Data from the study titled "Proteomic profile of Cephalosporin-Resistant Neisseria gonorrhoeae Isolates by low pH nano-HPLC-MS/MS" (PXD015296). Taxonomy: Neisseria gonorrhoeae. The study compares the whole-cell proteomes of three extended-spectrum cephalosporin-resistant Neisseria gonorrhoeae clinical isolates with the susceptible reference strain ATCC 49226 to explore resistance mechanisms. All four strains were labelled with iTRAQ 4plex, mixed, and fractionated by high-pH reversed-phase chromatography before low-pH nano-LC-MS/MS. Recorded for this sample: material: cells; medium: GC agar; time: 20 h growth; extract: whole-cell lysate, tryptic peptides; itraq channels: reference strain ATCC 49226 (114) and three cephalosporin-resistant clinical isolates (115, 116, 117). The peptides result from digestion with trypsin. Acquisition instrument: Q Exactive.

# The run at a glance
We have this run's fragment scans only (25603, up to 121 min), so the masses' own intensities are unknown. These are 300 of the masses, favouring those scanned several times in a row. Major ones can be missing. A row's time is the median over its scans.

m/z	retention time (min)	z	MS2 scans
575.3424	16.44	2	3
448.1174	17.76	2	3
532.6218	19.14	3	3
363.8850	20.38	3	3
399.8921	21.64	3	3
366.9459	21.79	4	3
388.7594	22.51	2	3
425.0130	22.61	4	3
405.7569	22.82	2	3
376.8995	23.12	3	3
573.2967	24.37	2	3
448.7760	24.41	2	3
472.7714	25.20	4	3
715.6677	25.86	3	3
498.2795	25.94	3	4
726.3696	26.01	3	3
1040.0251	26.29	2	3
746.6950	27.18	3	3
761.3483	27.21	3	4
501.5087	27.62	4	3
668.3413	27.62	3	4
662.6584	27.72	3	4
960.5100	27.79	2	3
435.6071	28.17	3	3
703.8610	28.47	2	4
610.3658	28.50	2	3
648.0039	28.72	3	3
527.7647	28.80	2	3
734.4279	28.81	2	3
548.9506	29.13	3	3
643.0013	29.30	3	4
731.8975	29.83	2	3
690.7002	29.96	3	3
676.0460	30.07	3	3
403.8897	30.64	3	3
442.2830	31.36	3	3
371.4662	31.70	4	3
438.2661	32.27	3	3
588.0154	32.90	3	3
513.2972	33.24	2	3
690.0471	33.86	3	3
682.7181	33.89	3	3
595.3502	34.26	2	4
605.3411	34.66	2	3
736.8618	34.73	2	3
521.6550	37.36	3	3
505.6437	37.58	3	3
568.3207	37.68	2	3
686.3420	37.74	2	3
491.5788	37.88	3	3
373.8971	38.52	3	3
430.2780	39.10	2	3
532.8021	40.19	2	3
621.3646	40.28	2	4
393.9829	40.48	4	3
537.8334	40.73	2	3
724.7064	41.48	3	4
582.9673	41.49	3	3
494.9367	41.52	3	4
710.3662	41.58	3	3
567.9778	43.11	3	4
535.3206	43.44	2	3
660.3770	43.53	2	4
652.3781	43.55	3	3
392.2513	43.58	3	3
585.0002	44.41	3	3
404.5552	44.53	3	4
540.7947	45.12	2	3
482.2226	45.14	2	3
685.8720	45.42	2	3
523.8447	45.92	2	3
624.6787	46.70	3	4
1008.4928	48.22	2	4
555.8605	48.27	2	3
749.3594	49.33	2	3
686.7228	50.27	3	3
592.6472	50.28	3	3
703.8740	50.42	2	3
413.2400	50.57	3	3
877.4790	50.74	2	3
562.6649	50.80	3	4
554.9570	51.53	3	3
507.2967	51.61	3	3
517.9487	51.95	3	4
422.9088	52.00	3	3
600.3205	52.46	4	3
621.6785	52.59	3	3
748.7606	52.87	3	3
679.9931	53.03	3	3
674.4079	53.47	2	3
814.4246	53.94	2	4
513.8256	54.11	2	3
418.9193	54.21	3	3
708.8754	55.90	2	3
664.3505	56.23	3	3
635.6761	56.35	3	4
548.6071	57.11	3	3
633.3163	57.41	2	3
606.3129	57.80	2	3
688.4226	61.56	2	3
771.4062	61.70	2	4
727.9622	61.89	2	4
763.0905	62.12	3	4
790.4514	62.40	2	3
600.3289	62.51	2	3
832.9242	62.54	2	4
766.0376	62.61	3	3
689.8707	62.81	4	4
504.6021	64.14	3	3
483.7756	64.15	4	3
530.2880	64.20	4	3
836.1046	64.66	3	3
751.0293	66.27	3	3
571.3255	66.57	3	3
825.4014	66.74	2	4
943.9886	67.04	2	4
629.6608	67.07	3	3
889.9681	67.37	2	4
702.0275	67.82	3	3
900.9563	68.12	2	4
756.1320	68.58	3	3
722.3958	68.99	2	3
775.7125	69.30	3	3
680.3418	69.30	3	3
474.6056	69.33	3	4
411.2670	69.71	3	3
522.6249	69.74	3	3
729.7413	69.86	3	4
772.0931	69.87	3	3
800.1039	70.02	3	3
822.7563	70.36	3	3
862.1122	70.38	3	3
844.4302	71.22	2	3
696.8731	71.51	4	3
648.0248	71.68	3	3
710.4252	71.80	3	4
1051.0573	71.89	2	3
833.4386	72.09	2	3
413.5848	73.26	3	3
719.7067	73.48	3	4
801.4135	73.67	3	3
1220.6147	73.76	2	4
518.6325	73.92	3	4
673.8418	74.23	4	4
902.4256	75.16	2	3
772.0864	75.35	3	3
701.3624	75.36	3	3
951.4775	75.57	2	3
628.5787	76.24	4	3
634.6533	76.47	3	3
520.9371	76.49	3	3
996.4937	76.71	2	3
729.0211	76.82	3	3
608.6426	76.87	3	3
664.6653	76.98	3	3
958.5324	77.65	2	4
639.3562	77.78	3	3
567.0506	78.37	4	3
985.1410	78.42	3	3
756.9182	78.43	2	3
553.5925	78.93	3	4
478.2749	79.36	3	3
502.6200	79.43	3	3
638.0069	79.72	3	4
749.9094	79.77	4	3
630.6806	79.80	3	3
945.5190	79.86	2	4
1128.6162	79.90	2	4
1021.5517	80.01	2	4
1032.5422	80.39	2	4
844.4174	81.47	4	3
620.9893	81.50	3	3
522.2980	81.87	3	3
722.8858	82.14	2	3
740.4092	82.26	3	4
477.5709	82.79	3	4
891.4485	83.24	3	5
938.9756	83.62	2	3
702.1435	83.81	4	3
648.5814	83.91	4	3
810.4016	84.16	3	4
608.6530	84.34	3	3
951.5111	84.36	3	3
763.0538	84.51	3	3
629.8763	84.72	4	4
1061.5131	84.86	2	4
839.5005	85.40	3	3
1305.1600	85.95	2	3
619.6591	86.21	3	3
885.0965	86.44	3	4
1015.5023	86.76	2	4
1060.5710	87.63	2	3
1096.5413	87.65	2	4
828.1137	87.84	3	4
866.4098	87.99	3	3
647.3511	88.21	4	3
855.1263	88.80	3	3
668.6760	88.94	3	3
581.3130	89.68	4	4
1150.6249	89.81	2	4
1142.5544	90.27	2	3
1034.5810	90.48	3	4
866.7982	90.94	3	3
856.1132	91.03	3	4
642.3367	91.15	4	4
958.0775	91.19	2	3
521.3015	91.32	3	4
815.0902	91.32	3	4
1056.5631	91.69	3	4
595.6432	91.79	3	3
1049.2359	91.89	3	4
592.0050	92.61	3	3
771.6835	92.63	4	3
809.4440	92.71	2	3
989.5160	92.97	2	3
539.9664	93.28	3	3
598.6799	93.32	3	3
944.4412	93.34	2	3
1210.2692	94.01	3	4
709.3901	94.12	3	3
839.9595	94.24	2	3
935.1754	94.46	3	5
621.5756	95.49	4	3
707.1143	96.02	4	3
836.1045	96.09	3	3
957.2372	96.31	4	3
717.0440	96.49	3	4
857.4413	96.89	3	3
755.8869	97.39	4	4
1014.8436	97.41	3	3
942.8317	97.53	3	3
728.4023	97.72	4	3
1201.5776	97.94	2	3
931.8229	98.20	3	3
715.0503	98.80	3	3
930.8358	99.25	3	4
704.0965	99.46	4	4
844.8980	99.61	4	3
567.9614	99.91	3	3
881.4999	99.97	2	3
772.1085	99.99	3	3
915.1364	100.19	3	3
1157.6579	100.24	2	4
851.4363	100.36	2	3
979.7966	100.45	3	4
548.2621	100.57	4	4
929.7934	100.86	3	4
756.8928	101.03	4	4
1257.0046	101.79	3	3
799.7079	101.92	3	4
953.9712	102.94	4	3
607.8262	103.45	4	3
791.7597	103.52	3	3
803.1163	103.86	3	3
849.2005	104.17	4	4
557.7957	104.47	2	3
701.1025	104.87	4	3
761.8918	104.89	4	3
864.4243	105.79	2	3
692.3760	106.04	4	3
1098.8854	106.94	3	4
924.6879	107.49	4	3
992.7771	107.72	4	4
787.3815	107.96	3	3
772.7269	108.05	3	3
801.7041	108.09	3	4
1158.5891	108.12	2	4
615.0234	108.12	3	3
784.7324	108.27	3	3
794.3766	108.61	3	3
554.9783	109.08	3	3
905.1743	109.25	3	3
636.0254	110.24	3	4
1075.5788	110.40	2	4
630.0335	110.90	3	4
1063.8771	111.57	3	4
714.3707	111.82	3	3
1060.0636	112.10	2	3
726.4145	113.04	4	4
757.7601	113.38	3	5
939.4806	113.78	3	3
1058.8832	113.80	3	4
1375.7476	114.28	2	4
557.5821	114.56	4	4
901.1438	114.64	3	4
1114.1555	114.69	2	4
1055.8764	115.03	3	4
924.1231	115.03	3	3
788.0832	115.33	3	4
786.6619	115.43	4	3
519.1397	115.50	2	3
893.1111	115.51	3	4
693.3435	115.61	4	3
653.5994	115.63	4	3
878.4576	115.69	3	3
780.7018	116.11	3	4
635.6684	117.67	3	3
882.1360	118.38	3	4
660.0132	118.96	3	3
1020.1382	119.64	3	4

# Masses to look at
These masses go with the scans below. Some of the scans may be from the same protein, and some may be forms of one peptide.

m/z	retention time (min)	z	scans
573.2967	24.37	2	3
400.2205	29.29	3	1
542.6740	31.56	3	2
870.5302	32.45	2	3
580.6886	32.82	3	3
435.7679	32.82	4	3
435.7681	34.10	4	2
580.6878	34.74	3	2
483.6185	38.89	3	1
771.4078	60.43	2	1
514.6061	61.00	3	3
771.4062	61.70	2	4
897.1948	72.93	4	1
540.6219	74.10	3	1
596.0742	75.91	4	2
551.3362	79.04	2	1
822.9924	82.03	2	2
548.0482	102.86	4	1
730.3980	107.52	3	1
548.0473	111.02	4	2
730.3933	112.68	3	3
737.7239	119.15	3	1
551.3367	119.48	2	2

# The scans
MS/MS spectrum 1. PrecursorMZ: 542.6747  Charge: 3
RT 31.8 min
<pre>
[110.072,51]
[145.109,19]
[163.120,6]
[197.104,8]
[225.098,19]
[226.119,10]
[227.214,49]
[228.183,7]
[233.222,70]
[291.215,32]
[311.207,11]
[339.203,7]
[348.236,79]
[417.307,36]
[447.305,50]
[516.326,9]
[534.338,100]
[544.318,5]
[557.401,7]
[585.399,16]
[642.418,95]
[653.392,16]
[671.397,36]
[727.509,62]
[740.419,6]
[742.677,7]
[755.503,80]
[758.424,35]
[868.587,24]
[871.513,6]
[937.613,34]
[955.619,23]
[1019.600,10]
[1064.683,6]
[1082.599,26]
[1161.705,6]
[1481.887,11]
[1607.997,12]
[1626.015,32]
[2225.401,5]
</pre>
Candidates:
1. (itraq4)-K(itraq4)PAGIISHSVGK(itraq4) (very high, 99%)
Explained peaks:
m/z 291.22: y1 +K(itraq4)
m/z 348.24: y2 +G
m/z 447.31: y3 +V
m/z 534.34: y4 +S
m/z 671.40: y5 +H
m/z 758.42: y6 +S
m/z 871.51: y7 +I
m/z 417.31: b1 +(itraq4)-K(itraq4)
m/z 585.40: b3 +PA
m/z 642.42: b4 +G
m/z 755.50: b5 +I
m/z 868.59: b6 +I
m/z 955.62: b7 +S
m/z 516.33: y4-H2O
m/z 653.39: y5-H2O
m/z 740.42: y6-H2O
m/z 937.61: b7-H2O
m/z 1161.71: b9-H2O
m/z 557.40: a3
m/z 727.51: a5
m/z 1626.02: precursor
m/z 197.10: internal SH-CO
m/z 225.10: internal SH
m/z 226.12: internal PAG
m/z 339.20: internal PAGI
m/z 110.07: imm(H)
m/z 145.11: intact tag

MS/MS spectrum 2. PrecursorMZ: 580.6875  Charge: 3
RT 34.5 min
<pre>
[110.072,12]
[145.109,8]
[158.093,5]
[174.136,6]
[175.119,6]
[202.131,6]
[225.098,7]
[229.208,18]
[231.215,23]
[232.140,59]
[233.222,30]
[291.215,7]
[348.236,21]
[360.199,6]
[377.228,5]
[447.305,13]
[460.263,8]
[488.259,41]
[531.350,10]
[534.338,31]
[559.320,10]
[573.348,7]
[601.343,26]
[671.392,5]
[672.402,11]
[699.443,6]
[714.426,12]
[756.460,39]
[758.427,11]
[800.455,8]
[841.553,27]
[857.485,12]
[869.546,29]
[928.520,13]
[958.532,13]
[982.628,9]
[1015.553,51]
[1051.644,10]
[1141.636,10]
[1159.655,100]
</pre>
Compared with scan 1, this peptide measures about 114.04 Da heavier. The peaks in common include that scan's y1, y2, y3, y4, y5 and y6. Moved by the same mass: that scan's b1 to 531.35 (b2 here), b3 to 699.44 (b4 here), b4 to 756.46 (b5 here), b5 to 869.55 (b6 here), b6 to 982.63 (b7 here).
Candidates:
1. (itraq4)-NK(itraq4)PAGIISHSVGK(itraq4) (very high, 99%)
Explained peaks:
m/z 291.22: y1 +K(itraq4)
m/z 348.24: y2 +G
m/z 447.31: y3 +V
m/z 534.34: y4 +S
m/z 671.39: y5 +H
m/z 758.43: y6 +S
m/z 531.35: b2 +(itraq4)-NK(itraq4)
m/z 699.44: b4 +PA
m/z 756.46: b5 +G
m/z 869.55: b6 +I
m/z 982.63: b7 +I
m/z 1051.64: b8-H2O
m/z 841.55: a6
m/z 110.07: imm(H)
m/z 145.11: intact tag

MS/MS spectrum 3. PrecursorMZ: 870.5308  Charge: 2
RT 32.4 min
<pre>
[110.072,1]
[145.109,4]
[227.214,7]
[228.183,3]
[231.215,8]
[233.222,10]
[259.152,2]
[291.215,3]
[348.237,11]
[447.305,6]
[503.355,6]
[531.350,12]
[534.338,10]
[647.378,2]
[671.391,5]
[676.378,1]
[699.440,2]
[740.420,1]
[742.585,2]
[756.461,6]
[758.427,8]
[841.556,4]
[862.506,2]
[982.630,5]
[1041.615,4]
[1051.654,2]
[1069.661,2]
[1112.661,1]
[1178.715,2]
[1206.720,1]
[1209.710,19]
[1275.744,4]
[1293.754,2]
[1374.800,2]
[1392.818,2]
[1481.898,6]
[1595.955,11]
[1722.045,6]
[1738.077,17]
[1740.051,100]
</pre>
Same neutral mass as scan 2, at another charge, but 2 min earlier. Recurring here: that scan's b5, b7, y1, y2, y3, y4, y5 and y6.
Candidates:
1. (itraq4)-NK(itraq4)PAGIISHSVGK(itraq4) (very high, 99%)
Explained peaks:
m/z 291.22: y1 +K(itraq4)
m/z 348.24: y2 +G
m/z 447.31: y3 +V
m/z 534.34: y4 +S
m/z 671.39: y5 +H
m/z 758.43: y6 +S
m/z 1041.62: y9 +GII
m/z 1112.66: y10 +A
m/z 1209.71: y11 +P
m/z 1481.90: y12 +K(itraq4)
m/z 259.15: b1 +(itraq4)-N
m/z 531.35: b2 +K(itraq4)
m/z 699.44: b4 +PA
m/z 756.46: b5 +G
m/z 982.63: b7 +II
m/z 1069.66: b8 +S
m/z 1206.72: b9 +H
m/z 1293.75: b10 +S
m/z 647.38: b10²⁺
m/z 1392.82: b11 +V
m/z 740.42: y6-H2O
m/z 1051.65: b8-H2O
m/z 1275.74: b10-H2O
m/z 1374.80: b11-H2O
m/z 503.36: a2
m/z 1740.05: precursor
m/z 110.07: imm(H)
m/z 145.11: intact tag

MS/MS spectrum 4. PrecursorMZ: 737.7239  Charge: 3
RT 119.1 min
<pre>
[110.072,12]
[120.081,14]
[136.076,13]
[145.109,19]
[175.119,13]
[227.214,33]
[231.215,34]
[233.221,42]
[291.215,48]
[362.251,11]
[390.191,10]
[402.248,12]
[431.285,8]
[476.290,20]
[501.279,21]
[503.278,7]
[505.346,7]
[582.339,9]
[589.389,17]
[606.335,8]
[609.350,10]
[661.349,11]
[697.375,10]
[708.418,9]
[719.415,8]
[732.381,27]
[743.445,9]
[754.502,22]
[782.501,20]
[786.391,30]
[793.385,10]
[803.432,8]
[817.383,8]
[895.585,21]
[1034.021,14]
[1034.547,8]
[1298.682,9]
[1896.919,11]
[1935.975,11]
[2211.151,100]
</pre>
Candidates:
1. (itraq4)-AVGEYEVEVALHTDAVAK(itraq4) and a sodium ion in place of a proton (+21.982 Da), position not fixed by the fragments (low, 40%)
Explained peaks:
m/z 291.22: y1 +K(itraq4)
m/z 362.25: y2 +A
m/z 501.28: b4
m/z 793.39: b6 +YE
m/z 2211.15: precursor
m/z 110.07: imm(H)
m/z 136.08: imm(Y)
m/z 145.11: intact tag

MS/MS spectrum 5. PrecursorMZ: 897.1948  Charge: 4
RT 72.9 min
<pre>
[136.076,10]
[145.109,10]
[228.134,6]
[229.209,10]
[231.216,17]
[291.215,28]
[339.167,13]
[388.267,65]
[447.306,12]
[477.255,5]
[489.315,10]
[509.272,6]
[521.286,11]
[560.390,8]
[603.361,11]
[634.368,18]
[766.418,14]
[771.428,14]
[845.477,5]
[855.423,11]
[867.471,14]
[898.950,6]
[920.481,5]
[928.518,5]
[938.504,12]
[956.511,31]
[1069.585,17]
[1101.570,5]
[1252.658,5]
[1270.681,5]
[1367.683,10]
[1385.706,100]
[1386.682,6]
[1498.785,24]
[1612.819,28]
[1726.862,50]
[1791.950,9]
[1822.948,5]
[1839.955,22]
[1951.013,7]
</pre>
Candidates:
1. (itraq4)-QTFLHGQLSNDINNLQTGQAC(cam)YATYNTPK(itraq4) (very high, 99%)
Explained peaks:
m/z 291.22: y1 +K(itraq4)
m/z 388.27: y2 +P
m/z 489.32: y3 +T
m/z 603.36: y4 +N
m/z 766.42: y5 +Y
m/z 867.47: y6 +T
m/z 938.50: y7 +A
m/z 1101.57: y8 +Y
m/z 521.29: b3 +(itraq4)-QTF
m/z 634.37: b4 +L
m/z 771.43: b5 +H
m/z 956.51: b7 +GQ
m/z 1069.59: b8 +L
m/z 1270.68: b10 +SN
m/z 1385.71: b11 +D
m/z 1498.79: b12 +I
m/z 1612.82: b13 +N
m/z 1726.86: b14 +N
m/z 1839.96: b15 +L
m/z 920.48: b15²⁺
m/z 1252.66: b10-H2O
m/z 1367.68: b11-H2O
m/z 855.42: b14-NH3²⁺
m/z 1822.95: b15-NH3
m/z 1951.01: b16-NH3
m/z 928.52: a7
m/z 228.13: internal IN
m/z 136.08: imm(Y)
m/z 145.11: intact tag

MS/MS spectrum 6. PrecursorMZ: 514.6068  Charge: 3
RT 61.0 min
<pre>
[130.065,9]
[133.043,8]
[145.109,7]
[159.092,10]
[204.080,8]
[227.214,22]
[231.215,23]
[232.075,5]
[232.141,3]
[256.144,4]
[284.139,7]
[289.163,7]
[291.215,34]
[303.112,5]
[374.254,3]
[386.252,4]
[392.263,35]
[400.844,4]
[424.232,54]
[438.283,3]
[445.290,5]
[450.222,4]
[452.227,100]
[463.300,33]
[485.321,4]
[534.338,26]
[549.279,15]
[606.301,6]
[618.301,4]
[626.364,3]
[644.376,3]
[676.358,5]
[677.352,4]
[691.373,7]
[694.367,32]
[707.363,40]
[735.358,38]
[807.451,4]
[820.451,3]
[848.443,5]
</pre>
Candidates:
1. (itraq4)-SGYPWIC(cam)AATK(itraq4) (very high, 99%)
Explained peaks:
m/z 291.22: y1 +K(itraq4)
m/z 392.26: y2 +T
m/z 463.30: y3 +A
m/z 534.34: y4 +A
m/z 694.37: y5 +C(cam)
m/z 807.45: y6 +I
m/z 232.14: b1 +(itraq4)-S
m/z 289.16: b2 +G
m/z 452.23: b3 +Y
m/z 549.28: b4 +P
m/z 735.36: b5 +W
m/z 848.44: b6 +I
m/z 374.25: y2-H2O
m/z 445.29: y3-H2O
m/z 676.36: y5-H2O
m/z 424.23: a3
m/z 707.36: a5
m/z 820.45: a6
m/z 204.08: internal C(cam)A-CO
m/z 232.08: internal C(cam)A
m/z 256.14: internal PW-CO
m/z 284.14: internal PW
m/z 303.11: internal C(cam)AA
m/z 133.04: imm(C(cam))
m/z 159.09: imm(W)
m/z 145.11: intact tag

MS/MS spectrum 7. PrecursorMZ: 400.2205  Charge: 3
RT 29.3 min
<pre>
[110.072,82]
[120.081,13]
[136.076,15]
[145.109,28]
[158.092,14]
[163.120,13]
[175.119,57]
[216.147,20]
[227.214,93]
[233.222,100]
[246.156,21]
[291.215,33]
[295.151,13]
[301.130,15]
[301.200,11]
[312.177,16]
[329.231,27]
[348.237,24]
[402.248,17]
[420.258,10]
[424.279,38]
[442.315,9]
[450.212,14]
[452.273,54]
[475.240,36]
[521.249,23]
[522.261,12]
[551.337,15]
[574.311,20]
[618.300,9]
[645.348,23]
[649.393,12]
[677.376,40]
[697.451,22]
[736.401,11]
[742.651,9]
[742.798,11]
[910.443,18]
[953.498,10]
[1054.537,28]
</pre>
Candidates:
1. (itraq4)-MK(itraq4)EFEAR (low, 55%)
Explained peaks:
m/z 175.12: y1 +R
m/z 246.16: y2 +A
m/z 522.26: y4 +FE
m/z 953.50: b5
m/z 158.09: y1-NH3
m/z 649.39: a3
m/z 120.08: imm(F)
m/z 145.11: intact tag
Likely interfering peptide: (itraq4)-HGIVAVYHR, charge 3, m/z 399.23; its peaks: y2 312.18, b3 452.27, y3 475.24, y4 574.31, y5 645.35

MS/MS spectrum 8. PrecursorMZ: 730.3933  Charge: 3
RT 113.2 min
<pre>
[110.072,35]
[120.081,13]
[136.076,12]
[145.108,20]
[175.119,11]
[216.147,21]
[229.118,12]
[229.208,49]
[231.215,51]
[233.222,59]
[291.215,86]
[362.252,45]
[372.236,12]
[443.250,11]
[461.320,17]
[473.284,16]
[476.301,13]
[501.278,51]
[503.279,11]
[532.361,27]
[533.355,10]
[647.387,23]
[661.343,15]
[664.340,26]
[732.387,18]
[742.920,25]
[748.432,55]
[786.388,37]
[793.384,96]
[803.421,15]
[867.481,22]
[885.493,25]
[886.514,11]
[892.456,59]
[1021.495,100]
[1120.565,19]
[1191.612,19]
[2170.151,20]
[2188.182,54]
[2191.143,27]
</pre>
Candidates:
1. (itraq4)-AVGEYEVEVALHTDAVAK(itraq4) (very high, 99%)
Explained peaks:
m/z 291.22: y1 +K(itraq4)
m/z 362.25: y2 +A
m/z 461.32: y3 +V
m/z 532.36: y4 +A
m/z 647.39: y5 +D
m/z 748.43: y6 +T
m/z 885.49: y7 +H
m/z 443.25: y7²⁺
m/z 216.15: b1 +(itraq4)-A
m/z 372.24: b3 +VG
m/z 501.28: b4 +E
m/z 664.34: b5 +Y
m/z 793.38: b6 +E
m/z 892.46: b7 +V
m/z 1021.50: b8 +E
m/z 1120.57: b9 +V
m/z 1191.61: b10 +A
m/z 867.48: y7-H2O
m/z 473.28: a4
m/z 229.12: internal EV
m/z 110.07: imm(H)
m/z 136.08: imm(Y)
m/z 145.11: intact tag
Likely interfering peptide: (itraq4)-NMITGAAQMDGAILVC(cam)SAADGPMPQTR, charge 4, m/z 730.85; its peaks: y1 175.12, b3 503.28, b5 661.34, b6 732.39, y7 786.39, b7 803.42

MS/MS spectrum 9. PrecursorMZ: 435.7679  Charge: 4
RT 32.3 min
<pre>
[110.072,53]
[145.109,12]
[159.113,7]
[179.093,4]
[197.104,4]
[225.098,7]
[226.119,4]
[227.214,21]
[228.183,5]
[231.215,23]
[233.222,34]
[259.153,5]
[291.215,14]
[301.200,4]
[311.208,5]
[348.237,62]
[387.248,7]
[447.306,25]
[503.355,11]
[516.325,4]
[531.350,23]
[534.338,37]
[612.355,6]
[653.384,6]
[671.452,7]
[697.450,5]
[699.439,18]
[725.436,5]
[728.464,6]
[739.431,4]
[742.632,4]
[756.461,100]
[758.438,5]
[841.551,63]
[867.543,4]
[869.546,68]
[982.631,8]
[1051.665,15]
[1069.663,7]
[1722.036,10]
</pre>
The same neutral mass as scan 2, in a different charge state, but 2 min earlier. Shared peaks include that scan's b4, b5, b6, b7, y1, y2, y3 and y4.
Candidates:
1. (itraq4)-NK(itraq4)PAGIISHSVGK(itraq4) (very high, 99%)
Explained peaks:
m/z 291.22: y1 +K(itraq4)
m/z 348.24: y2 +G
m/z 447.31: y3 +V
m/z 534.34: y4 +S
m/z 259.15: b1 +(itraq4)-N
m/z 531.35: b2 +K(itraq4)
m/z 699.44: b4 +PA
m/z 756.46: b5 +G
m/z 869.55: b6 +I
m/z 982.63: b7 +I
m/z 1069.66: b8 +S
m/z 516.33: y4-H2O
m/z 653.38: y5-H2O
m/z 739.43: b5-NH3
m/z 503.36: a2
m/z 728.46: a5
m/z 841.55: a6
m/z 197.10: internal SH-CO
m/z 225.10: internal SH
m/z 226.12: internal PAG
m/z 110.07: imm(H)
m/z 145.11: intact tag

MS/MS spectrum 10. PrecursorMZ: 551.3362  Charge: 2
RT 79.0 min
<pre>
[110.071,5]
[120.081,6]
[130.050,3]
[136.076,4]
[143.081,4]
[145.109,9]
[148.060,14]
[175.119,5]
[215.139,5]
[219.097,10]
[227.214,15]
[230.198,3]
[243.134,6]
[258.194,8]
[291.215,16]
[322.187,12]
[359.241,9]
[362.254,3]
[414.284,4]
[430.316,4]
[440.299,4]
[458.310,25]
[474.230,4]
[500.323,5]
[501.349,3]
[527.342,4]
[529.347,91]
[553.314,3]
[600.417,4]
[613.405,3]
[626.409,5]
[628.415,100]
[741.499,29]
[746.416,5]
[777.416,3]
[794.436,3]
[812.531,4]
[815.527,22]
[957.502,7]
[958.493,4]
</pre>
Candidates:
1. (itraq4)-ITVAVIAAAE (very high, 99%)
Explained peaks:
m/z 148.06: y1 +E
m/z 219.10: y2 +A
m/z 258.19: b1 +(itraq4)-I
m/z 359.24: b2 +T
m/z 458.31: b3 +V
m/z 529.35: b4 +A
m/z 628.42: b5 +V
m/z 741.50: b6 +I
m/z 812.53: b7 +A
m/z 130.05: y1-H2O
m/z 440.30: b3-H2O
m/z 230.20: a1
m/z 430.32: a3
m/z 501.35: a4
m/z 600.42: a5
m/z 143.08: internal AA
m/z 145.11: intact tag

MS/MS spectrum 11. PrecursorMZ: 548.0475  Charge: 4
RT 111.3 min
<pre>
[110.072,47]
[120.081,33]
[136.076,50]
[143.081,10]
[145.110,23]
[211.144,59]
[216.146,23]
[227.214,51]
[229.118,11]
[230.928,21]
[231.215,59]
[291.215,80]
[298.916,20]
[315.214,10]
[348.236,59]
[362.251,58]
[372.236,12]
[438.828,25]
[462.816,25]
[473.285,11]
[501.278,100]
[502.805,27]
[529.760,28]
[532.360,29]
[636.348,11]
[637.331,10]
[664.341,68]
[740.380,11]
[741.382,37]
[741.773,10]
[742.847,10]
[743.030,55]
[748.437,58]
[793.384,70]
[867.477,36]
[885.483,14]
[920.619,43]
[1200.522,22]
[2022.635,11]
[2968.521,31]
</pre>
The same neutral mass as scan 8, at another charge, but 2 min earlier. The peaks in common include scan 8's b4, b5, b6, y1, y2, y4, y6 and y7.
Candidates:
1. (itraq4)-AVGEYEVEVALHTDAVAK(itraq4) (very high, 99%)
Explained peaks:
m/z 291.22: y1 +K(itraq4)
m/z 362.25: y2 +A
m/z 532.36: y4 +AV
m/z 748.44: y6 +TD
m/z 885.48: y7 +H
m/z 216.15: b1 +(itraq4)-A
m/z 315.21: b2 +V
m/z 372.24: b3 +G
m/z 501.28: b4 +E
m/z 664.34: b5 +Y
m/z 793.38: b6 +E
m/z 867.48: y7-H2O
m/z 473.29: a4
m/z 636.35: a5
m/z 229.12: internal EV
m/z 110.07: imm(H)
m/z 136.08: imm(Y)
m/z 145.11: intact tag

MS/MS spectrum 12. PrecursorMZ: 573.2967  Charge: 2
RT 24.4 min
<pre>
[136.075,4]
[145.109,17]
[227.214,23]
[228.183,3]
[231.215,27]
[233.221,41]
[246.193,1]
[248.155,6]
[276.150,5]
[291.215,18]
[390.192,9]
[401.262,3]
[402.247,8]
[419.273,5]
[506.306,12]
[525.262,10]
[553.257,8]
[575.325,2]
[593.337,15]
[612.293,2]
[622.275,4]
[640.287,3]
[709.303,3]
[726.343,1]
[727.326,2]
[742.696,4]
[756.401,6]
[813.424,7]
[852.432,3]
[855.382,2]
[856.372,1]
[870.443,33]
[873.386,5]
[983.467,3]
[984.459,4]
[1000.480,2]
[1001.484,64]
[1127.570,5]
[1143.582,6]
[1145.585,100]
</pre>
Candidates:
1. (itraq4)-MGGYSSQK(itraq4) (very high, 99%)
Explained peaks:
m/z 291.22: y1 +K(itraq4)
m/z 419.27: y2 +Q
m/z 506.31: y3 +S
m/z 593.34: y4 +S
m/z 756.40: y5 +Y
m/z 813.42: y6 +G
m/z 870.44: y7 +G
m/z 276.15: b1 +(itraq4)-M
m/z 390.19: b3 +GG
m/z 553.26: b4 +Y
m/z 640.29: b5 +S
m/z 727.33: b6 +S
m/z 855.38: b7 +Q
m/z 401.26: y2-H2O
m/z 402.25: y2-NH3
m/z 575.33: y4-H2O
m/z 852.43: y7-H2O
m/z 622.28: b5-H2O
m/z 709.30: b6-H2O
m/z 248.16: a1
m/z 525.26: a4
m/z 612.29: a5
m/z 1145.59: precursor
m/z 136.08: imm(Y)
m/z 145.11: intact tag

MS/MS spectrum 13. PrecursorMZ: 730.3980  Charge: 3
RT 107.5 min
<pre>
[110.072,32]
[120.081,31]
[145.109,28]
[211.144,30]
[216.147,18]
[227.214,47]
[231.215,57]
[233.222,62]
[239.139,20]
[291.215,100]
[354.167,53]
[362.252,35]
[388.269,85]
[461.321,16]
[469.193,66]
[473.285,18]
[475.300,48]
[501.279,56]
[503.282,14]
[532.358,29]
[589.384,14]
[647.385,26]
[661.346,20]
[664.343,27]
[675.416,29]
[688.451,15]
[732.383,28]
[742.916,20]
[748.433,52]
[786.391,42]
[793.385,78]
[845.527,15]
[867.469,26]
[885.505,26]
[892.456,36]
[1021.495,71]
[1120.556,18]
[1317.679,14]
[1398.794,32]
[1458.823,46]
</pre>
The same neutral mass as scan 11, in a different charge state, but 4 min earlier. Recurring here: scan 11's b1, b4, b5, b6, y1, y2, y4 and y6.
Candidates:
1. (itraq4)-AVGEYEVEVALHTDAVAK(itraq4) (very high, 99%)
Explained peaks:
m/z 291.22: y1 +K(itraq4)
m/z 362.25: y2 +A
m/z 461.32: y3 +V
m/z 532.36: y4 +A
m/z 647.39: y5 +D
m/z 748.43: y6 +T
m/z 216.15: b1 +(itraq4)-A
m/z 501.28: b4 +VGE
m/z 664.34: b5 +Y
m/z 793.39: b6 +E
m/z 892.46: b7 +V
m/z 1021.50: b8 +E
m/z 1120.56: b9 +V
m/z 473.29: a4
m/z 110.07: imm(H)
m/z 145.11: intact tag

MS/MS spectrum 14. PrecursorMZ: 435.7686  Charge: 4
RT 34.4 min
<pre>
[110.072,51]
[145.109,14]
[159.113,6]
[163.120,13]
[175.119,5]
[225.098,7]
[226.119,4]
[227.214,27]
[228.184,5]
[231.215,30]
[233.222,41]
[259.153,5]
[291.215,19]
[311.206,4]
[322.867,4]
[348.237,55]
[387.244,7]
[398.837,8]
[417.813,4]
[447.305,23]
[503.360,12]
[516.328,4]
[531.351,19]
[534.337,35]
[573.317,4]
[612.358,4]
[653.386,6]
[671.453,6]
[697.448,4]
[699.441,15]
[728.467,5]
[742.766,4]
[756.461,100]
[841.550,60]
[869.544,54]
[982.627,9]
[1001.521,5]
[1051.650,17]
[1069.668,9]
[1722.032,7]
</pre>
Same neutral mass as scan 3, at another charge, but 2 min later. Shared peaks include scan 3's b4, b5, b7, b8, y1, y2, y3 and y4.
Candidates:
1. (itraq4)-NK(itraq4)PAGIISHSVGK(itraq4) (very high, 99%)
Explained peaks:
m/z 291.22: y1 +K(itraq4)
m/z 348.24: y2 +G
m/z 447.31: y3 +V
m/z 534.34: y4 +S
m/z 259.15: b1 +(itraq4)-N
m/z 531.35: b2 +K(itraq4)
m/z 699.44: b4 +PA
m/z 756.46: b5 +G
m/z 869.54: b6 +I
m/z 982.63: b7 +I
m/z 1069.67: b8 +S
m/z 516.33: y4-H2O
m/z 653.39: y5-H2O
m/z 1051.65: b8-H2O
m/z 503.36: a2
m/z 728.47: a5
m/z 841.55: a6
m/z 225.10: internal SH
m/z 226.12: internal PAG
m/z 110.07: imm(H)
m/z 145.11: intact tag

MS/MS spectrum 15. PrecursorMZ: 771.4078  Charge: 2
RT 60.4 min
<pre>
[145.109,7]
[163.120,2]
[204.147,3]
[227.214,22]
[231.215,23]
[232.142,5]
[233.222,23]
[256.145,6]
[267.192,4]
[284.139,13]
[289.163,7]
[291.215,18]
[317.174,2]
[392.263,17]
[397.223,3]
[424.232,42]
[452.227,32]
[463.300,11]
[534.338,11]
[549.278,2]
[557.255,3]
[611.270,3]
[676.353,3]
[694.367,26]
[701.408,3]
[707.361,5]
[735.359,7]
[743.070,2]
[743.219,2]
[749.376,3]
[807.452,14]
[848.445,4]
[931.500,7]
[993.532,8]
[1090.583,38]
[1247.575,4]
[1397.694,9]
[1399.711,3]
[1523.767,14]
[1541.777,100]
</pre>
The same neutral mass as scan 6, in a different charge state. Recurring here: scan 6's b5, b6, y1, y2, y3, y4, y5 and y6.
Candidates:
1. (itraq4)-SGYPWIC(cam)AATK(itraq4) (very high, 99%)
Explained peaks:
m/z 291.22: y1 +K(itraq4)
m/z 392.26: y2 +T
m/z 463.30: y3 +A
m/z 534.34: y4 +A
m/z 694.37: y5 +C(cam)
m/z 807.45: y6 +I
m/z 993.53: y7 +W
m/z 1090.58: y8 +P
m/z 232.14: b1 +(itraq4)-S
m/z 289.16: b2 +G
m/z 452.23: b3 +Y
m/z 549.28: b4 +P
m/z 735.36: b5 +W
m/z 848.45: b6 +I
m/z 676.35: y5-H2O
m/z 204.15: a1
m/z 424.23: a3
m/z 707.36: a5
m/z 256.15: internal PW-CO
m/z 284.14: internal PW
m/z 397.22: internal PWI
m/z 557.26: internal PWIC(cam)
m/z 145.11: intact tag

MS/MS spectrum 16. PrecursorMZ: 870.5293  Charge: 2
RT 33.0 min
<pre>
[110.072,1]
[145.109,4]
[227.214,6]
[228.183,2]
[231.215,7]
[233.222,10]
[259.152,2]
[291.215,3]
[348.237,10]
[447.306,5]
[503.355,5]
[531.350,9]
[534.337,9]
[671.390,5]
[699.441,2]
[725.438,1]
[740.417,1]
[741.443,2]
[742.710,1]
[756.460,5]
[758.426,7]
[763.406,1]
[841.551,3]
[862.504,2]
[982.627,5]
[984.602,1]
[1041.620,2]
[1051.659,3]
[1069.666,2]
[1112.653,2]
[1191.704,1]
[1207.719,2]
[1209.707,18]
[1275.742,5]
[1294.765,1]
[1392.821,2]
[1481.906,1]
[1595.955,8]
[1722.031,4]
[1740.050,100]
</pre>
The same neutral mass as scan 14, in a different charge state. Shared peaks include scan 14's b4, b5, b7, b8, y1, y2, y3 and y4.
Candidates:
1. (itraq4)-NK(itraq4)PAGIISHSVGK(itraq4) (very high, 99%)
Explained peaks:
m/z 291.22: y1 +K(itraq4)
m/z 348.24: y2 +G
m/z 447.31: y3 +V
m/z 534.34: y4 +S
m/z 671.39: y5 +H
m/z 758.43: y6 +S
m/z 984.60: y8 +II
m/z 1041.62: y9 +G
m/z 1112.65: y10 +A
m/z 1209.71: y11 +P
m/z 1481.91: y12 +K(itraq4)
m/z 259.15: b1 +(itraq4)-N
m/z 531.35: b2 +K(itraq4)
m/z 699.44: b4 +PA
m/z 756.46: b5 +G
m/z 982.63: b7 +II
m/z 1069.67: b8 +S
m/z 1392.82: b11 +HSV
m/z 740.42: y6-H2O
m/z 1191.70: y11-H2O
m/z 1051.66: b8-H2O
m/z 1275.74: b10-H2O
m/z 503.36: a2
m/z 1740.05: precursor
m/z 110.07: imm(H)
m/z 145.11: intact tag

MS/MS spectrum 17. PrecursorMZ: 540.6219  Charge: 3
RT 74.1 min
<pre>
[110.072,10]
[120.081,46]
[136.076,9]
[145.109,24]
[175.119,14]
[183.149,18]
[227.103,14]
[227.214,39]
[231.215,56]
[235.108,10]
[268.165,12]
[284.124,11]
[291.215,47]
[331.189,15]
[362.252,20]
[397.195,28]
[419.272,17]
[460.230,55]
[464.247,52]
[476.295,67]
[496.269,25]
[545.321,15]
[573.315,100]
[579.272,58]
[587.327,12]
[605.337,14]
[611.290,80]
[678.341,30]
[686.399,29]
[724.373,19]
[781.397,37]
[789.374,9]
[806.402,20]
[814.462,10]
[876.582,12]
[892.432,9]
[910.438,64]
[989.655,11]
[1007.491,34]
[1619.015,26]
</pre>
Candidates:
1. (itraq4)-WELLQQVDTSTR (very high, 99%)
Explained peaks:
m/z 175.12: y1 +R
m/z 464.25: y4 +TST
m/z 579.27: y5 +D
m/z 678.34: y6 +V
m/z 806.40: y7 +Q
m/z 331.19: b1 +(itraq4)-W
m/z 460.23: b2 +E
m/z 573.32: b3 +L
m/z 686.40: b4 +L
m/z 814.46: b5 +Q
m/z 789.37: y7-NH3
m/z 545.32: a3
m/z 145.11: intact tag
Likely interfering peptide: (itraq4)-DHVDLGEPLGLDFEGGAK(itraq4), charge 4, m/z 540.03; its peaks: y1 291.22, y2 362.25, b2 397.20, y3 419.27, y4 476.30, y5 605.34, b4 611.29, b5 724.37, b6 781.40, b7 910.44, b8 1007.49

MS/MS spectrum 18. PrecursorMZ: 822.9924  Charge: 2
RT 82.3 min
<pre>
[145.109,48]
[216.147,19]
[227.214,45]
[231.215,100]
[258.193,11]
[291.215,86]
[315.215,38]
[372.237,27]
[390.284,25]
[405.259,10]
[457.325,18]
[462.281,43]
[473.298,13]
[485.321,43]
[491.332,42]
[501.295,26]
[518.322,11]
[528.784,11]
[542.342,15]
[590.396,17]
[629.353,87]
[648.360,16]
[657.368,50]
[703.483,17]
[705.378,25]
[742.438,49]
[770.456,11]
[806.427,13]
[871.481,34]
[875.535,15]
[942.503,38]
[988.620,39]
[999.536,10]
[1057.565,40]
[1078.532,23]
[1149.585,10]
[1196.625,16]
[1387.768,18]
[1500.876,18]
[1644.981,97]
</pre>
Candidates:
1. (itraq4)-IGGLGN(deam)LGDIVTVK(itraq4) (very high, 99%)
Explained peaks:
m/z 291.22: y1 +K(itraq4)
m/z 390.28: y2 +V
m/z 491.33: y3 +T
m/z 590.40: y4 +V
m/z 703.48: y5 +I
m/z 875.54: y7 +GD
m/z 988.62: y8 +L
m/z 258.19: b1 +(itraq4)-I
m/z 315.22: b2 +G
m/z 372.24: b3 +G
m/z 485.32: b4 +L
m/z 542.34: b5 +G
m/z 657.37: b6 +N(deam)
m/z 770.46: b7 +L
m/z 942.50: b9 +GD
m/z 457.33: a4
m/z 1644.98: precursor
m/z 145.11: intact tag

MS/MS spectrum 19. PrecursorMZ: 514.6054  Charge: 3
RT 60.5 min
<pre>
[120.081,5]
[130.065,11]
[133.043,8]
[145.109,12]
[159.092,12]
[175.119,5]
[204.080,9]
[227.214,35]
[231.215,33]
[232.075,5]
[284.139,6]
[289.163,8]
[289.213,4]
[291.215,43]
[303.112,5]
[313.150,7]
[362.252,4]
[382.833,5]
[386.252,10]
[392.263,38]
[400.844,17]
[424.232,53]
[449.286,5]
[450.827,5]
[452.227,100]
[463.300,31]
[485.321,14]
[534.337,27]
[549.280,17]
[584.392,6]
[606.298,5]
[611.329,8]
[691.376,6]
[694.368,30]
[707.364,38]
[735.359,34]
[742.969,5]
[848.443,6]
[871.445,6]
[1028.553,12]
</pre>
Same precursor as scan 6. The peaks in common include that scan's b4, b5, b6, y1, y2, y3, y4 and y5.
Candidates:
1. (itraq4)-SGYPWIC(cam)AATK(itraq4) (very high, 99%)
Explained peaks:
m/z 291.22: y1 +K(itraq4)
m/z 392.26: y2 +T
m/z 463.30: y3 +A
m/z 534.34: y4 +A
m/z 694.37: y5 +C(cam)
m/z 289.16: b2 +(itraq4)-SG
m/z 452.23: b3 +Y
m/z 549.28: b4 +P
m/z 735.36: b5 +W
m/z 848.44: b6 +I
m/z 424.23: a3
m/z 707.36: a5
m/z 204.08: internal C(cam)A-CO
m/z 232.08: internal C(cam)A
m/z 284.14: internal PW
m/z 303.11: internal C(cam)AA
m/z 133.04: imm(C(cam))
m/z 159.09: imm(W)
m/z 145.11: intact tag

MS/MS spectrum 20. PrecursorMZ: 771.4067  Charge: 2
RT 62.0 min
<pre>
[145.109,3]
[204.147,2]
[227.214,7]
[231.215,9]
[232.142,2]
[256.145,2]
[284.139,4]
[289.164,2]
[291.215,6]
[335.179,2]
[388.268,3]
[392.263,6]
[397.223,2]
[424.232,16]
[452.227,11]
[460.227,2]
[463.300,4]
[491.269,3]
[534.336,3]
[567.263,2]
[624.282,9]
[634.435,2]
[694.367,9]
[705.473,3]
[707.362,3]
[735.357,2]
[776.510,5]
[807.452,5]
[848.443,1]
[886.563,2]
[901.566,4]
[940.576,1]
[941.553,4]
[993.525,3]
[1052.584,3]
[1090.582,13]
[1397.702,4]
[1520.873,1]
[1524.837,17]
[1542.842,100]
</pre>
Same neutral mass as scan 6, at another charge. Recurring here: scan 6's b5, b6, y1, y2, y3, y4, y5 and y6.
Candidates:
1. (itraq4)-SGYPWIC(cam)AATK(itraq4) (very high, 99%)
Explained peaks:
m/z 291.22: y1 +K(itraq4)
m/z 392.26: y2 +T
m/z 463.30: y3 +A
m/z 534.34: y4 +A
m/z 694.37: y5 +C(cam)
m/z 807.45: y6 +I
m/z 993.53: y7 +W
m/z 1090.58: y8 +P
m/z 232.14: b1 +(itraq4)-S
m/z 289.16: b2 +G
m/z 452.23: b3 +Y
m/z 735.36: b5 +PW
m/z 848.44: b6 +I
m/z 204.15: a1
m/z 424.23: a3
m/z 707.36: a5
m/z 397.22: internal PWI
m/z 145.11: intact tag

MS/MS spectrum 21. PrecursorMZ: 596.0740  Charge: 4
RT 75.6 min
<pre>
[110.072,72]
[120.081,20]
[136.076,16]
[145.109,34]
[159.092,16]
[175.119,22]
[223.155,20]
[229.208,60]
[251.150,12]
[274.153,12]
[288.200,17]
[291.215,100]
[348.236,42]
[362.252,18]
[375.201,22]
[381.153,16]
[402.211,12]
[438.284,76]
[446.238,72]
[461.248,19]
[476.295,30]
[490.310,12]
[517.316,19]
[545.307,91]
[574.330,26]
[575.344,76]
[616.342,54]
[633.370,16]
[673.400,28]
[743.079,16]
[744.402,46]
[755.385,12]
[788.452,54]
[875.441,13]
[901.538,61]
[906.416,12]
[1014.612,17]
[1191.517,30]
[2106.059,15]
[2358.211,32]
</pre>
Candidates:
1. (itraq4)-ETAVAQMLNQHIIGGVHFK(itraq4) (high, 90%)
Explained peaks:
m/z 291.22: y1 +K(itraq4)
m/z 438.28: y2 +F
m/z 575.34: y3 +H
m/z 788.45: y6 +GGV
m/z 901.54: y7 +I
m/z 274.15: b1 +(itraq4)-E
m/z 375.20: b2 +T
m/z 446.24: b3 +A
m/z 545.31: b4 +V
m/z 616.34: b5 +A
m/z 744.40: b6 +Q
m/z 875.44: b7 +M
m/z 223.16: internal HI-CO
m/z 251.15: internal HI
m/z 110.07: imm(H)
m/z 120.08: imm(F)
m/z 145.11: intact tag

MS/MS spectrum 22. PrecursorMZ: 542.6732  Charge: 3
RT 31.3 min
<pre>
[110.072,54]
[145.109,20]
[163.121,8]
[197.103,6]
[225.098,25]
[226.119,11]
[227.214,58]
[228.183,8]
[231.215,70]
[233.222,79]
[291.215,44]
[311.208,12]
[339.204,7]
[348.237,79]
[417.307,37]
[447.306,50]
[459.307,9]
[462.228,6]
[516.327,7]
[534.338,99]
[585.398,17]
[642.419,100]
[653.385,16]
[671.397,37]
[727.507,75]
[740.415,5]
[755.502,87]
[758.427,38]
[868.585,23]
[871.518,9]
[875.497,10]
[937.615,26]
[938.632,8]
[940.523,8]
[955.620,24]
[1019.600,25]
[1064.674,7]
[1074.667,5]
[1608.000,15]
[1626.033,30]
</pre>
The same precursor as scan 1. The peaks in common include that scan's b7, y1, y2, y3, y4, y5, y6 and y7.
Candidates:
1. (itraq4)-K(itraq4)PAGIISHSVGK(itraq4) (very high, 99%)
Explained peaks:
m/z 291.22: y1 +K(itraq4)
m/z 348.24: y2 +G
m/z 447.31: y3 +V
m/z 534.34: y4 +S
m/z 671.40: y5 +H
m/z 758.43: y6 +S
m/z 871.52: y7 +I
m/z 417.31: b1 +(itraq4)-K(itraq4)
m/z 585.40: b3 +PA
m/z 642.42: b4 +G
m/z 755.50: b5 +I
m/z 868.59: b6 +I
m/z 955.62: b7 +S
m/z 516.33: y4-H2O
m/z 653.39: y5-H2O
m/z 740.42: y6-H2O
m/z 937.62: b7-H2O
m/z 1074.67: b8-H2O
m/z 727.51: a5
m/z 197.10: internal SH-CO
m/z 225.10: internal SH
m/z 226.12: internal PAG
m/z 339.20: internal PAGI
m/z 110.07: imm(H)
m/z 145.11: intact tag

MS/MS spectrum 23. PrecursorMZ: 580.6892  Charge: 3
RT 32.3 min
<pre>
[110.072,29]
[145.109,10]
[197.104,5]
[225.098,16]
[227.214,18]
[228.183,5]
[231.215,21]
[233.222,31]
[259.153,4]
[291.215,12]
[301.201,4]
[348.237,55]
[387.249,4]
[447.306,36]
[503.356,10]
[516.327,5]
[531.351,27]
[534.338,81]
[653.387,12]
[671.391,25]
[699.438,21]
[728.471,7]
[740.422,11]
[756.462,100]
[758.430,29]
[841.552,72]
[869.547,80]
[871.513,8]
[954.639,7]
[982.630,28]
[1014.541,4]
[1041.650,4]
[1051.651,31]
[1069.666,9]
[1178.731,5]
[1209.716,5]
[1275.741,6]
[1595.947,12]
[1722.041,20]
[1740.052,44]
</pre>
Same neutral mass as scan 14, in a different charge state, but 2 min earlier. Shared peaks include scan 14's b5, b6, b7, b8, y1, y2, y3 and y4.
Candidates:
1. (itraq4)-NK(itraq4)PAGIISHSVGK(itraq4) (very high, 99%)
Explained peaks:
m/z 291.22: y1 +K(itraq4)
m/z 348.24: y2 +G
m/z 447.31: y3 +V
m/z 534.34: y4 +S
m/z 671.39: y5 +H
m/z 758.43: y6 +S
m/z 871.51: y7 +I
m/z 1209.72: y11
m/z 259.15: b1 +(itraq4)-N
m/z 531.35: b2 +K(itraq4)
m/z 699.44: b4 +PA
m/z 756.46: b5 +G
m/z 869.55: b6 +I
m/z 982.63: b7 +I
m/z 1069.67: b8 +S
m/z 516.33: y4-H2O
m/z 653.39: y5-H2O
m/z 740.42: y6-H2O
m/z 1051.65: b8-H2O
m/z 1275.74: b10-H2O
m/z 503.36: a2
m/z 728.47: a5
m/z 841.55: a6
m/z 954.64: a7
m/z 1740.05: precursor
m/z 197.10: internal SH-CO
m/z 225.10: internal SH
m/z 110.07: imm(H)
m/z 145.11: intact tag

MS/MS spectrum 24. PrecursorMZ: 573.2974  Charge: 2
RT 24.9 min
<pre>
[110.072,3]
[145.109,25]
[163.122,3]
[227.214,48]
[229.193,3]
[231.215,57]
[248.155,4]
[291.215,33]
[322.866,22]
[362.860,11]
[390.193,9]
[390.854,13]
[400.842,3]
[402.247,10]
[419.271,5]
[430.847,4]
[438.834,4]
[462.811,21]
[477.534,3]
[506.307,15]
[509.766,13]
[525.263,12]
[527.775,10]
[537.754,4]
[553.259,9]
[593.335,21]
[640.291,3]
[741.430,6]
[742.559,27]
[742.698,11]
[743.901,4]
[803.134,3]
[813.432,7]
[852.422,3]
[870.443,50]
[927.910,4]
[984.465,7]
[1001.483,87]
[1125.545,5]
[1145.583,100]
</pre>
Same precursor as scan 12. Recurring here: scan 12's b4, b5, y1, y2, y3, y4, y6 and y7.
Candidates:
1. (itraq4)-MGGYSSQK(itraq4) (very high, 99%)
Explained peaks:
m/z 291.22: y1 +K(itraq4)
m/z 419.27: y2 +Q
m/z 506.31: y3 +S
m/z 593.34: y4 +S
m/z 813.43: y6 +GY
m/z 870.44: y7 +G
m/z 390.19: b3 +(itraq4)-MGG
m/z 553.26: b4 +Y
m/z 640.29: b5 +S
m/z 402.25: y2-NH3
m/z 852.42: y7-H2O
m/z 248.16: a1
m/z 525.26: a4
m/z 1145.58: precursor
m/z 145.11: intact tag

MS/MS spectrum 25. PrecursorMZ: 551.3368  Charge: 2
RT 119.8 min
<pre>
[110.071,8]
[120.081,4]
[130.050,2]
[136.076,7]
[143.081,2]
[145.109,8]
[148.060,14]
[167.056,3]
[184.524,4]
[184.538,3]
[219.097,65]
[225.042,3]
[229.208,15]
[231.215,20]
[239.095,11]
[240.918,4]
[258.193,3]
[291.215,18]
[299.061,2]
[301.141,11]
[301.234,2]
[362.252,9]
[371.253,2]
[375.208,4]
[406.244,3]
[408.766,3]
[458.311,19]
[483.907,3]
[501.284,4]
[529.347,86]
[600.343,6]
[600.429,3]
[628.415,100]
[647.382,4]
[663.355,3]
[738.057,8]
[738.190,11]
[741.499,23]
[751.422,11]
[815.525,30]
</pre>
The same precursor as scan 10, but 41 min later. The peaks in common include scan 10's b1, b3, b4, b5, b6, y1 and y2.
Candidates:
1. (itraq4)-ITVAVIAAAE (very high, 99%)
Explained peaks:
m/z 148.06: y1 +E
m/z 219.10: y2 +A
m/z 258.19: b1 +(itraq4)-I
m/z 458.31: b3 +TV
m/z 529.35: b4 +A
m/z 628.42: b5 +V
m/z 741.50: b6 +I
m/z 130.05: y1-H2O
m/z 143.08: internal AA
m/z 145.11: intact tag

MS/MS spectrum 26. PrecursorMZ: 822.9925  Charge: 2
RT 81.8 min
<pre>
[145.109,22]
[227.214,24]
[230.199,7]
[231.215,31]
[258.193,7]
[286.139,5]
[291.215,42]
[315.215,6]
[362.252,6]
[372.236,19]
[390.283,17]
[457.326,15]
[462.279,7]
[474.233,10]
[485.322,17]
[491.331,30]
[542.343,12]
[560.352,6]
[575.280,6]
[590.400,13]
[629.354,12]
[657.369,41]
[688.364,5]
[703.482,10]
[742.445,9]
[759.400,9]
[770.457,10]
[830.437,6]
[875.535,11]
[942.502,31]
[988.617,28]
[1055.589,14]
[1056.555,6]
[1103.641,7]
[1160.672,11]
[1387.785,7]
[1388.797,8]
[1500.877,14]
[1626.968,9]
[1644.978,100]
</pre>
The same precursor as scan 18. Shared peaks include scan 18's b9, y1, y2, y3, y4, y5, y7 and y8.
Candidates:
1. (itraq4)-IGGLGN(deam)LGDIVTVK(itraq4) (very high, 99%)
Explained peaks:
m/z 291.22: y1 +K(itraq4)
m/z 390.28: y2 +V
m/z 491.33: y3 +T
m/z 590.40: y4 +V
m/z 703.48: y5 +I
m/z 875.54: y7 +GD
m/z 988.62: y8 +L
m/z 1103.64: y9 +N(deam)
m/z 1160.67: y10 +G
m/z 1387.79: y13 +GGL
m/z 258.19: b1 +(itraq4)-I
m/z 315.22: b2 +G
m/z 372.24: b3 +G
m/z 485.32: b4 +L
m/z 542.34: b5 +G
m/z 657.37: b6 +N(deam)
m/z 770.46: b7 +L
m/z 942.50: b9 +GD
m/z 1055.59: b10 +I
m/z 230.20: a1
m/z 457.33: a4
m/z 1644.98: precursor
m/z 286.14: internal LGN(deam)
m/z 145.11: intact tag
m/z 1388.80: y13 M+1

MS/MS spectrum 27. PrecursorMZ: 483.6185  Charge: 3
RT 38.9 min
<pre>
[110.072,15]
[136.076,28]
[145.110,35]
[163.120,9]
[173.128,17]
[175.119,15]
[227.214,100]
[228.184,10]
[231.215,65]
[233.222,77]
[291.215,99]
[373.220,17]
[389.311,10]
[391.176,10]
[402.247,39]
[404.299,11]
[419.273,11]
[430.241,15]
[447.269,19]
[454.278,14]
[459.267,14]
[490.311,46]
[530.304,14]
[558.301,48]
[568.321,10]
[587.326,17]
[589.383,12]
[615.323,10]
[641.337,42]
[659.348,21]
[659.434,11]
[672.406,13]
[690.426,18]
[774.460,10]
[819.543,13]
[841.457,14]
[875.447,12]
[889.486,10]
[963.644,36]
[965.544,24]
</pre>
Candidates:
1. (itraq4)-LDGQTVTVAQK(itraq4) via the M+1 peak (very high, 99%)
Explained peaks:
m/z 291.22: y1 +K(itraq4)
m/z 419.27: y2 +Q
m/z 490.31: y3 +A
m/z 589.38: y4 +V
m/z 690.43: y5 +T
m/z 373.22: b2 +(itraq4)-LD
m/z 430.24: b3 +G
m/z 558.30: b4 +Q
m/z 659.35: b5 +T
m/z 641.34: b5-H2O
m/z 841.46: b7-H2O
m/z 402.25: a3
m/z 530.30: a4
m/z 145.11: intact tag

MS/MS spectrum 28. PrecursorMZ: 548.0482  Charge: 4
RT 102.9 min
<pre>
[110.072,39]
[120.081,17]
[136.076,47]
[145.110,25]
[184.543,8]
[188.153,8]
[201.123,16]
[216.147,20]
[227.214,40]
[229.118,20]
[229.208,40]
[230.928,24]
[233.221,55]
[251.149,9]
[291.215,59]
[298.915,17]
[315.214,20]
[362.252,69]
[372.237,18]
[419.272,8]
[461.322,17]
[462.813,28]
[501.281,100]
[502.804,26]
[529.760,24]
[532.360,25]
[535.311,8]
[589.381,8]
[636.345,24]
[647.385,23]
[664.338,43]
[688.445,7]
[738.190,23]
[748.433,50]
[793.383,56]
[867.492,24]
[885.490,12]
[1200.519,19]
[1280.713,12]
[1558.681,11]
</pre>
Same precursor as scan 11, but 8 min earlier. Shared peaks include that scan's b4, b5, b6, y1, y2, y4, y6 and y7.
Candidates:
1. (itraq4)-AVGEYEVEVALHTDAVAK(itraq4) (very high, 99%)
Explained peaks:
m/z 291.22: y1 +K(itraq4)
m/z 362.25: y2 +A
m/z 461.32: y3 +V
m/z 532.36: y4 +A
m/z 647.39: y5 +D
m/z 748.43: y6 +T
m/z 885.49: y7 +H
m/z 535.31: y9²⁺ +AL
m/z 216.15: b1 +(itraq4)-A
m/z 315.21: b2 +V
m/z 372.24: b3 +G
m/z 501.28: b4 +E
m/z 664.34: b5 +Y
m/z 793.38: b6 +E
m/z 867.49: y7-H2O
m/z 1280.71: y11-NH3
m/z 188.15: a1
m/z 636.35: a5
m/z 201.12: internal EV-CO
m/z 229.12: internal EV
m/z 251.15: internal LH
m/z 110.07: imm(H)
m/z 136.08: imm(Y)
m/z 145.11: intact tag

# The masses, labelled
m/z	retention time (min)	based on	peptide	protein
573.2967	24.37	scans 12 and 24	(itraq4)-MGGYSSQK(itraq4)	NAD(P)H-dependent oxidoreductase (A0AAX2TRQ4)
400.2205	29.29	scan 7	(itraq4)-MK(itraq4)EFEAR (uncertain)	rplI, if the peptide is right
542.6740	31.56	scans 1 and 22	(itraq4)-K(itraq4)PAGIISHSVGK(itraq4)	NAD(P)H-dependent oxidoreductase (A0AAX2TRQ4)
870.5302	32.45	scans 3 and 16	(itraq4)-NK(itraq4)PAGIISHSVGK(itraq4)	NAD(P)H-dependent oxidoreductase (A0AAX2TRQ4)
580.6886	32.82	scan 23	(itraq4)-NK(itraq4)PAGIISHSVGK(itraq4)	NAD(P)H-dependent oxidoreductase (A0AAX2TRQ4)
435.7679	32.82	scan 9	(itraq4)-NK(itraq4)PAGIISHSVGK(itraq4)	NAD(P)H-dependent oxidoreductase (A0AAX2TRQ4)
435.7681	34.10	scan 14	(itraq4)-NK(itraq4)PAGIISHSVGK(itraq4)	NAD(P)H-dependent oxidoreductase (A0AAX2TRQ4)
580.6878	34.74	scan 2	(itraq4)-NK(itraq4)PAGIISHSVGK(itraq4)	NAD(P)H-dependent oxidoreductase (A0AAX2TRQ4)
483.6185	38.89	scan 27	(itraq4)-LDGQTVTVAQK(itraq4) via the M+1 peak	rplI
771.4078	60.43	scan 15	(itraq4)-SGYPWIC(cam)AATK(itraq4)	Folate-binding protein (A0AAQ1E000)
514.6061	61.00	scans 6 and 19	(itraq4)-SGYPWIC(cam)AATK(itraq4)	Folate-binding protein (A0AAQ1E000)
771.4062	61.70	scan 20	(itraq4)-SGYPWIC(cam)AATK(itraq4)	Folate-binding protein (A0AAQ1E000)
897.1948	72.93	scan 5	(itraq4)-QTFLHGQLSNDINNLQTGQAC(cam)YATYNTPK(itraq4)	Folate-binding protein (A0AAQ1E000)
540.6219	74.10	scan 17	(itraq4)-WELLQQVDTSTR	KRT1 of Homo sapiens (or a close relative), a contaminant
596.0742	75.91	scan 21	(itraq4)-ETAVAQMLNQHIIGGVHFK(itraq4)	Folate-binding protein (A0AAQ1E000)
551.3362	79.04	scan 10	(itraq4)-ITVAVIAAAE	rplI
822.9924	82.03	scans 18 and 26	(itraq4)-IGGLGN(deam)LGDIVTVK(itraq4)	rplI
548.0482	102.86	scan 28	(itraq4)-AVGEYEVEVALHTDAVAK(itraq4)	rplI
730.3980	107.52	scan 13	(itraq4)-AVGEYEVEVALHTDAVAK(itraq4)	rplI
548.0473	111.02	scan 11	(itraq4)-AVGEYEVEVALHTDAVAK(itraq4)	rplI
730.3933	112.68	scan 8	(itraq4)-AVGEYEVEVALHTDAVAK(itraq4)	rplI
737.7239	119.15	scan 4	(itraq4)-AVGEYEVEVALHTDAVAK(itraq4) plus a sodium ion in place of a proton (+21.982 Da), site not determined (only a guess)	rplI, if the peptide is right
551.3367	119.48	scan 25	(itraq4)-ITVAVIAAAE	rplI

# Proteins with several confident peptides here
- Scans 1, 2, 3, 9, 12, 14, 16, 22, 23 and 24: 3 peptides of NAD(P)H-dependent oxidoreductase (E8M63_04870, A0AAX2TRQ4). These scans cover residues 112-132 of its 190 residues.
- Scans 5, 6, 15, 19, 20 and 21: 3 peptides of Folate-binding protein (E8M63_09975, A0AAQ1E000). These scans cover residues 20-48 and 165-194 of its 288 residues.
- Scans 8, 10, 11, 13, 18, 25, 26, 27 and 28: 4 peptides of Large ribosomal subunit protein bL9 (rplI, O07816). These scans cover residues 9-22, 72-82 and 123-150 of its 150 residues. Scans 4 and 7 may belong here too.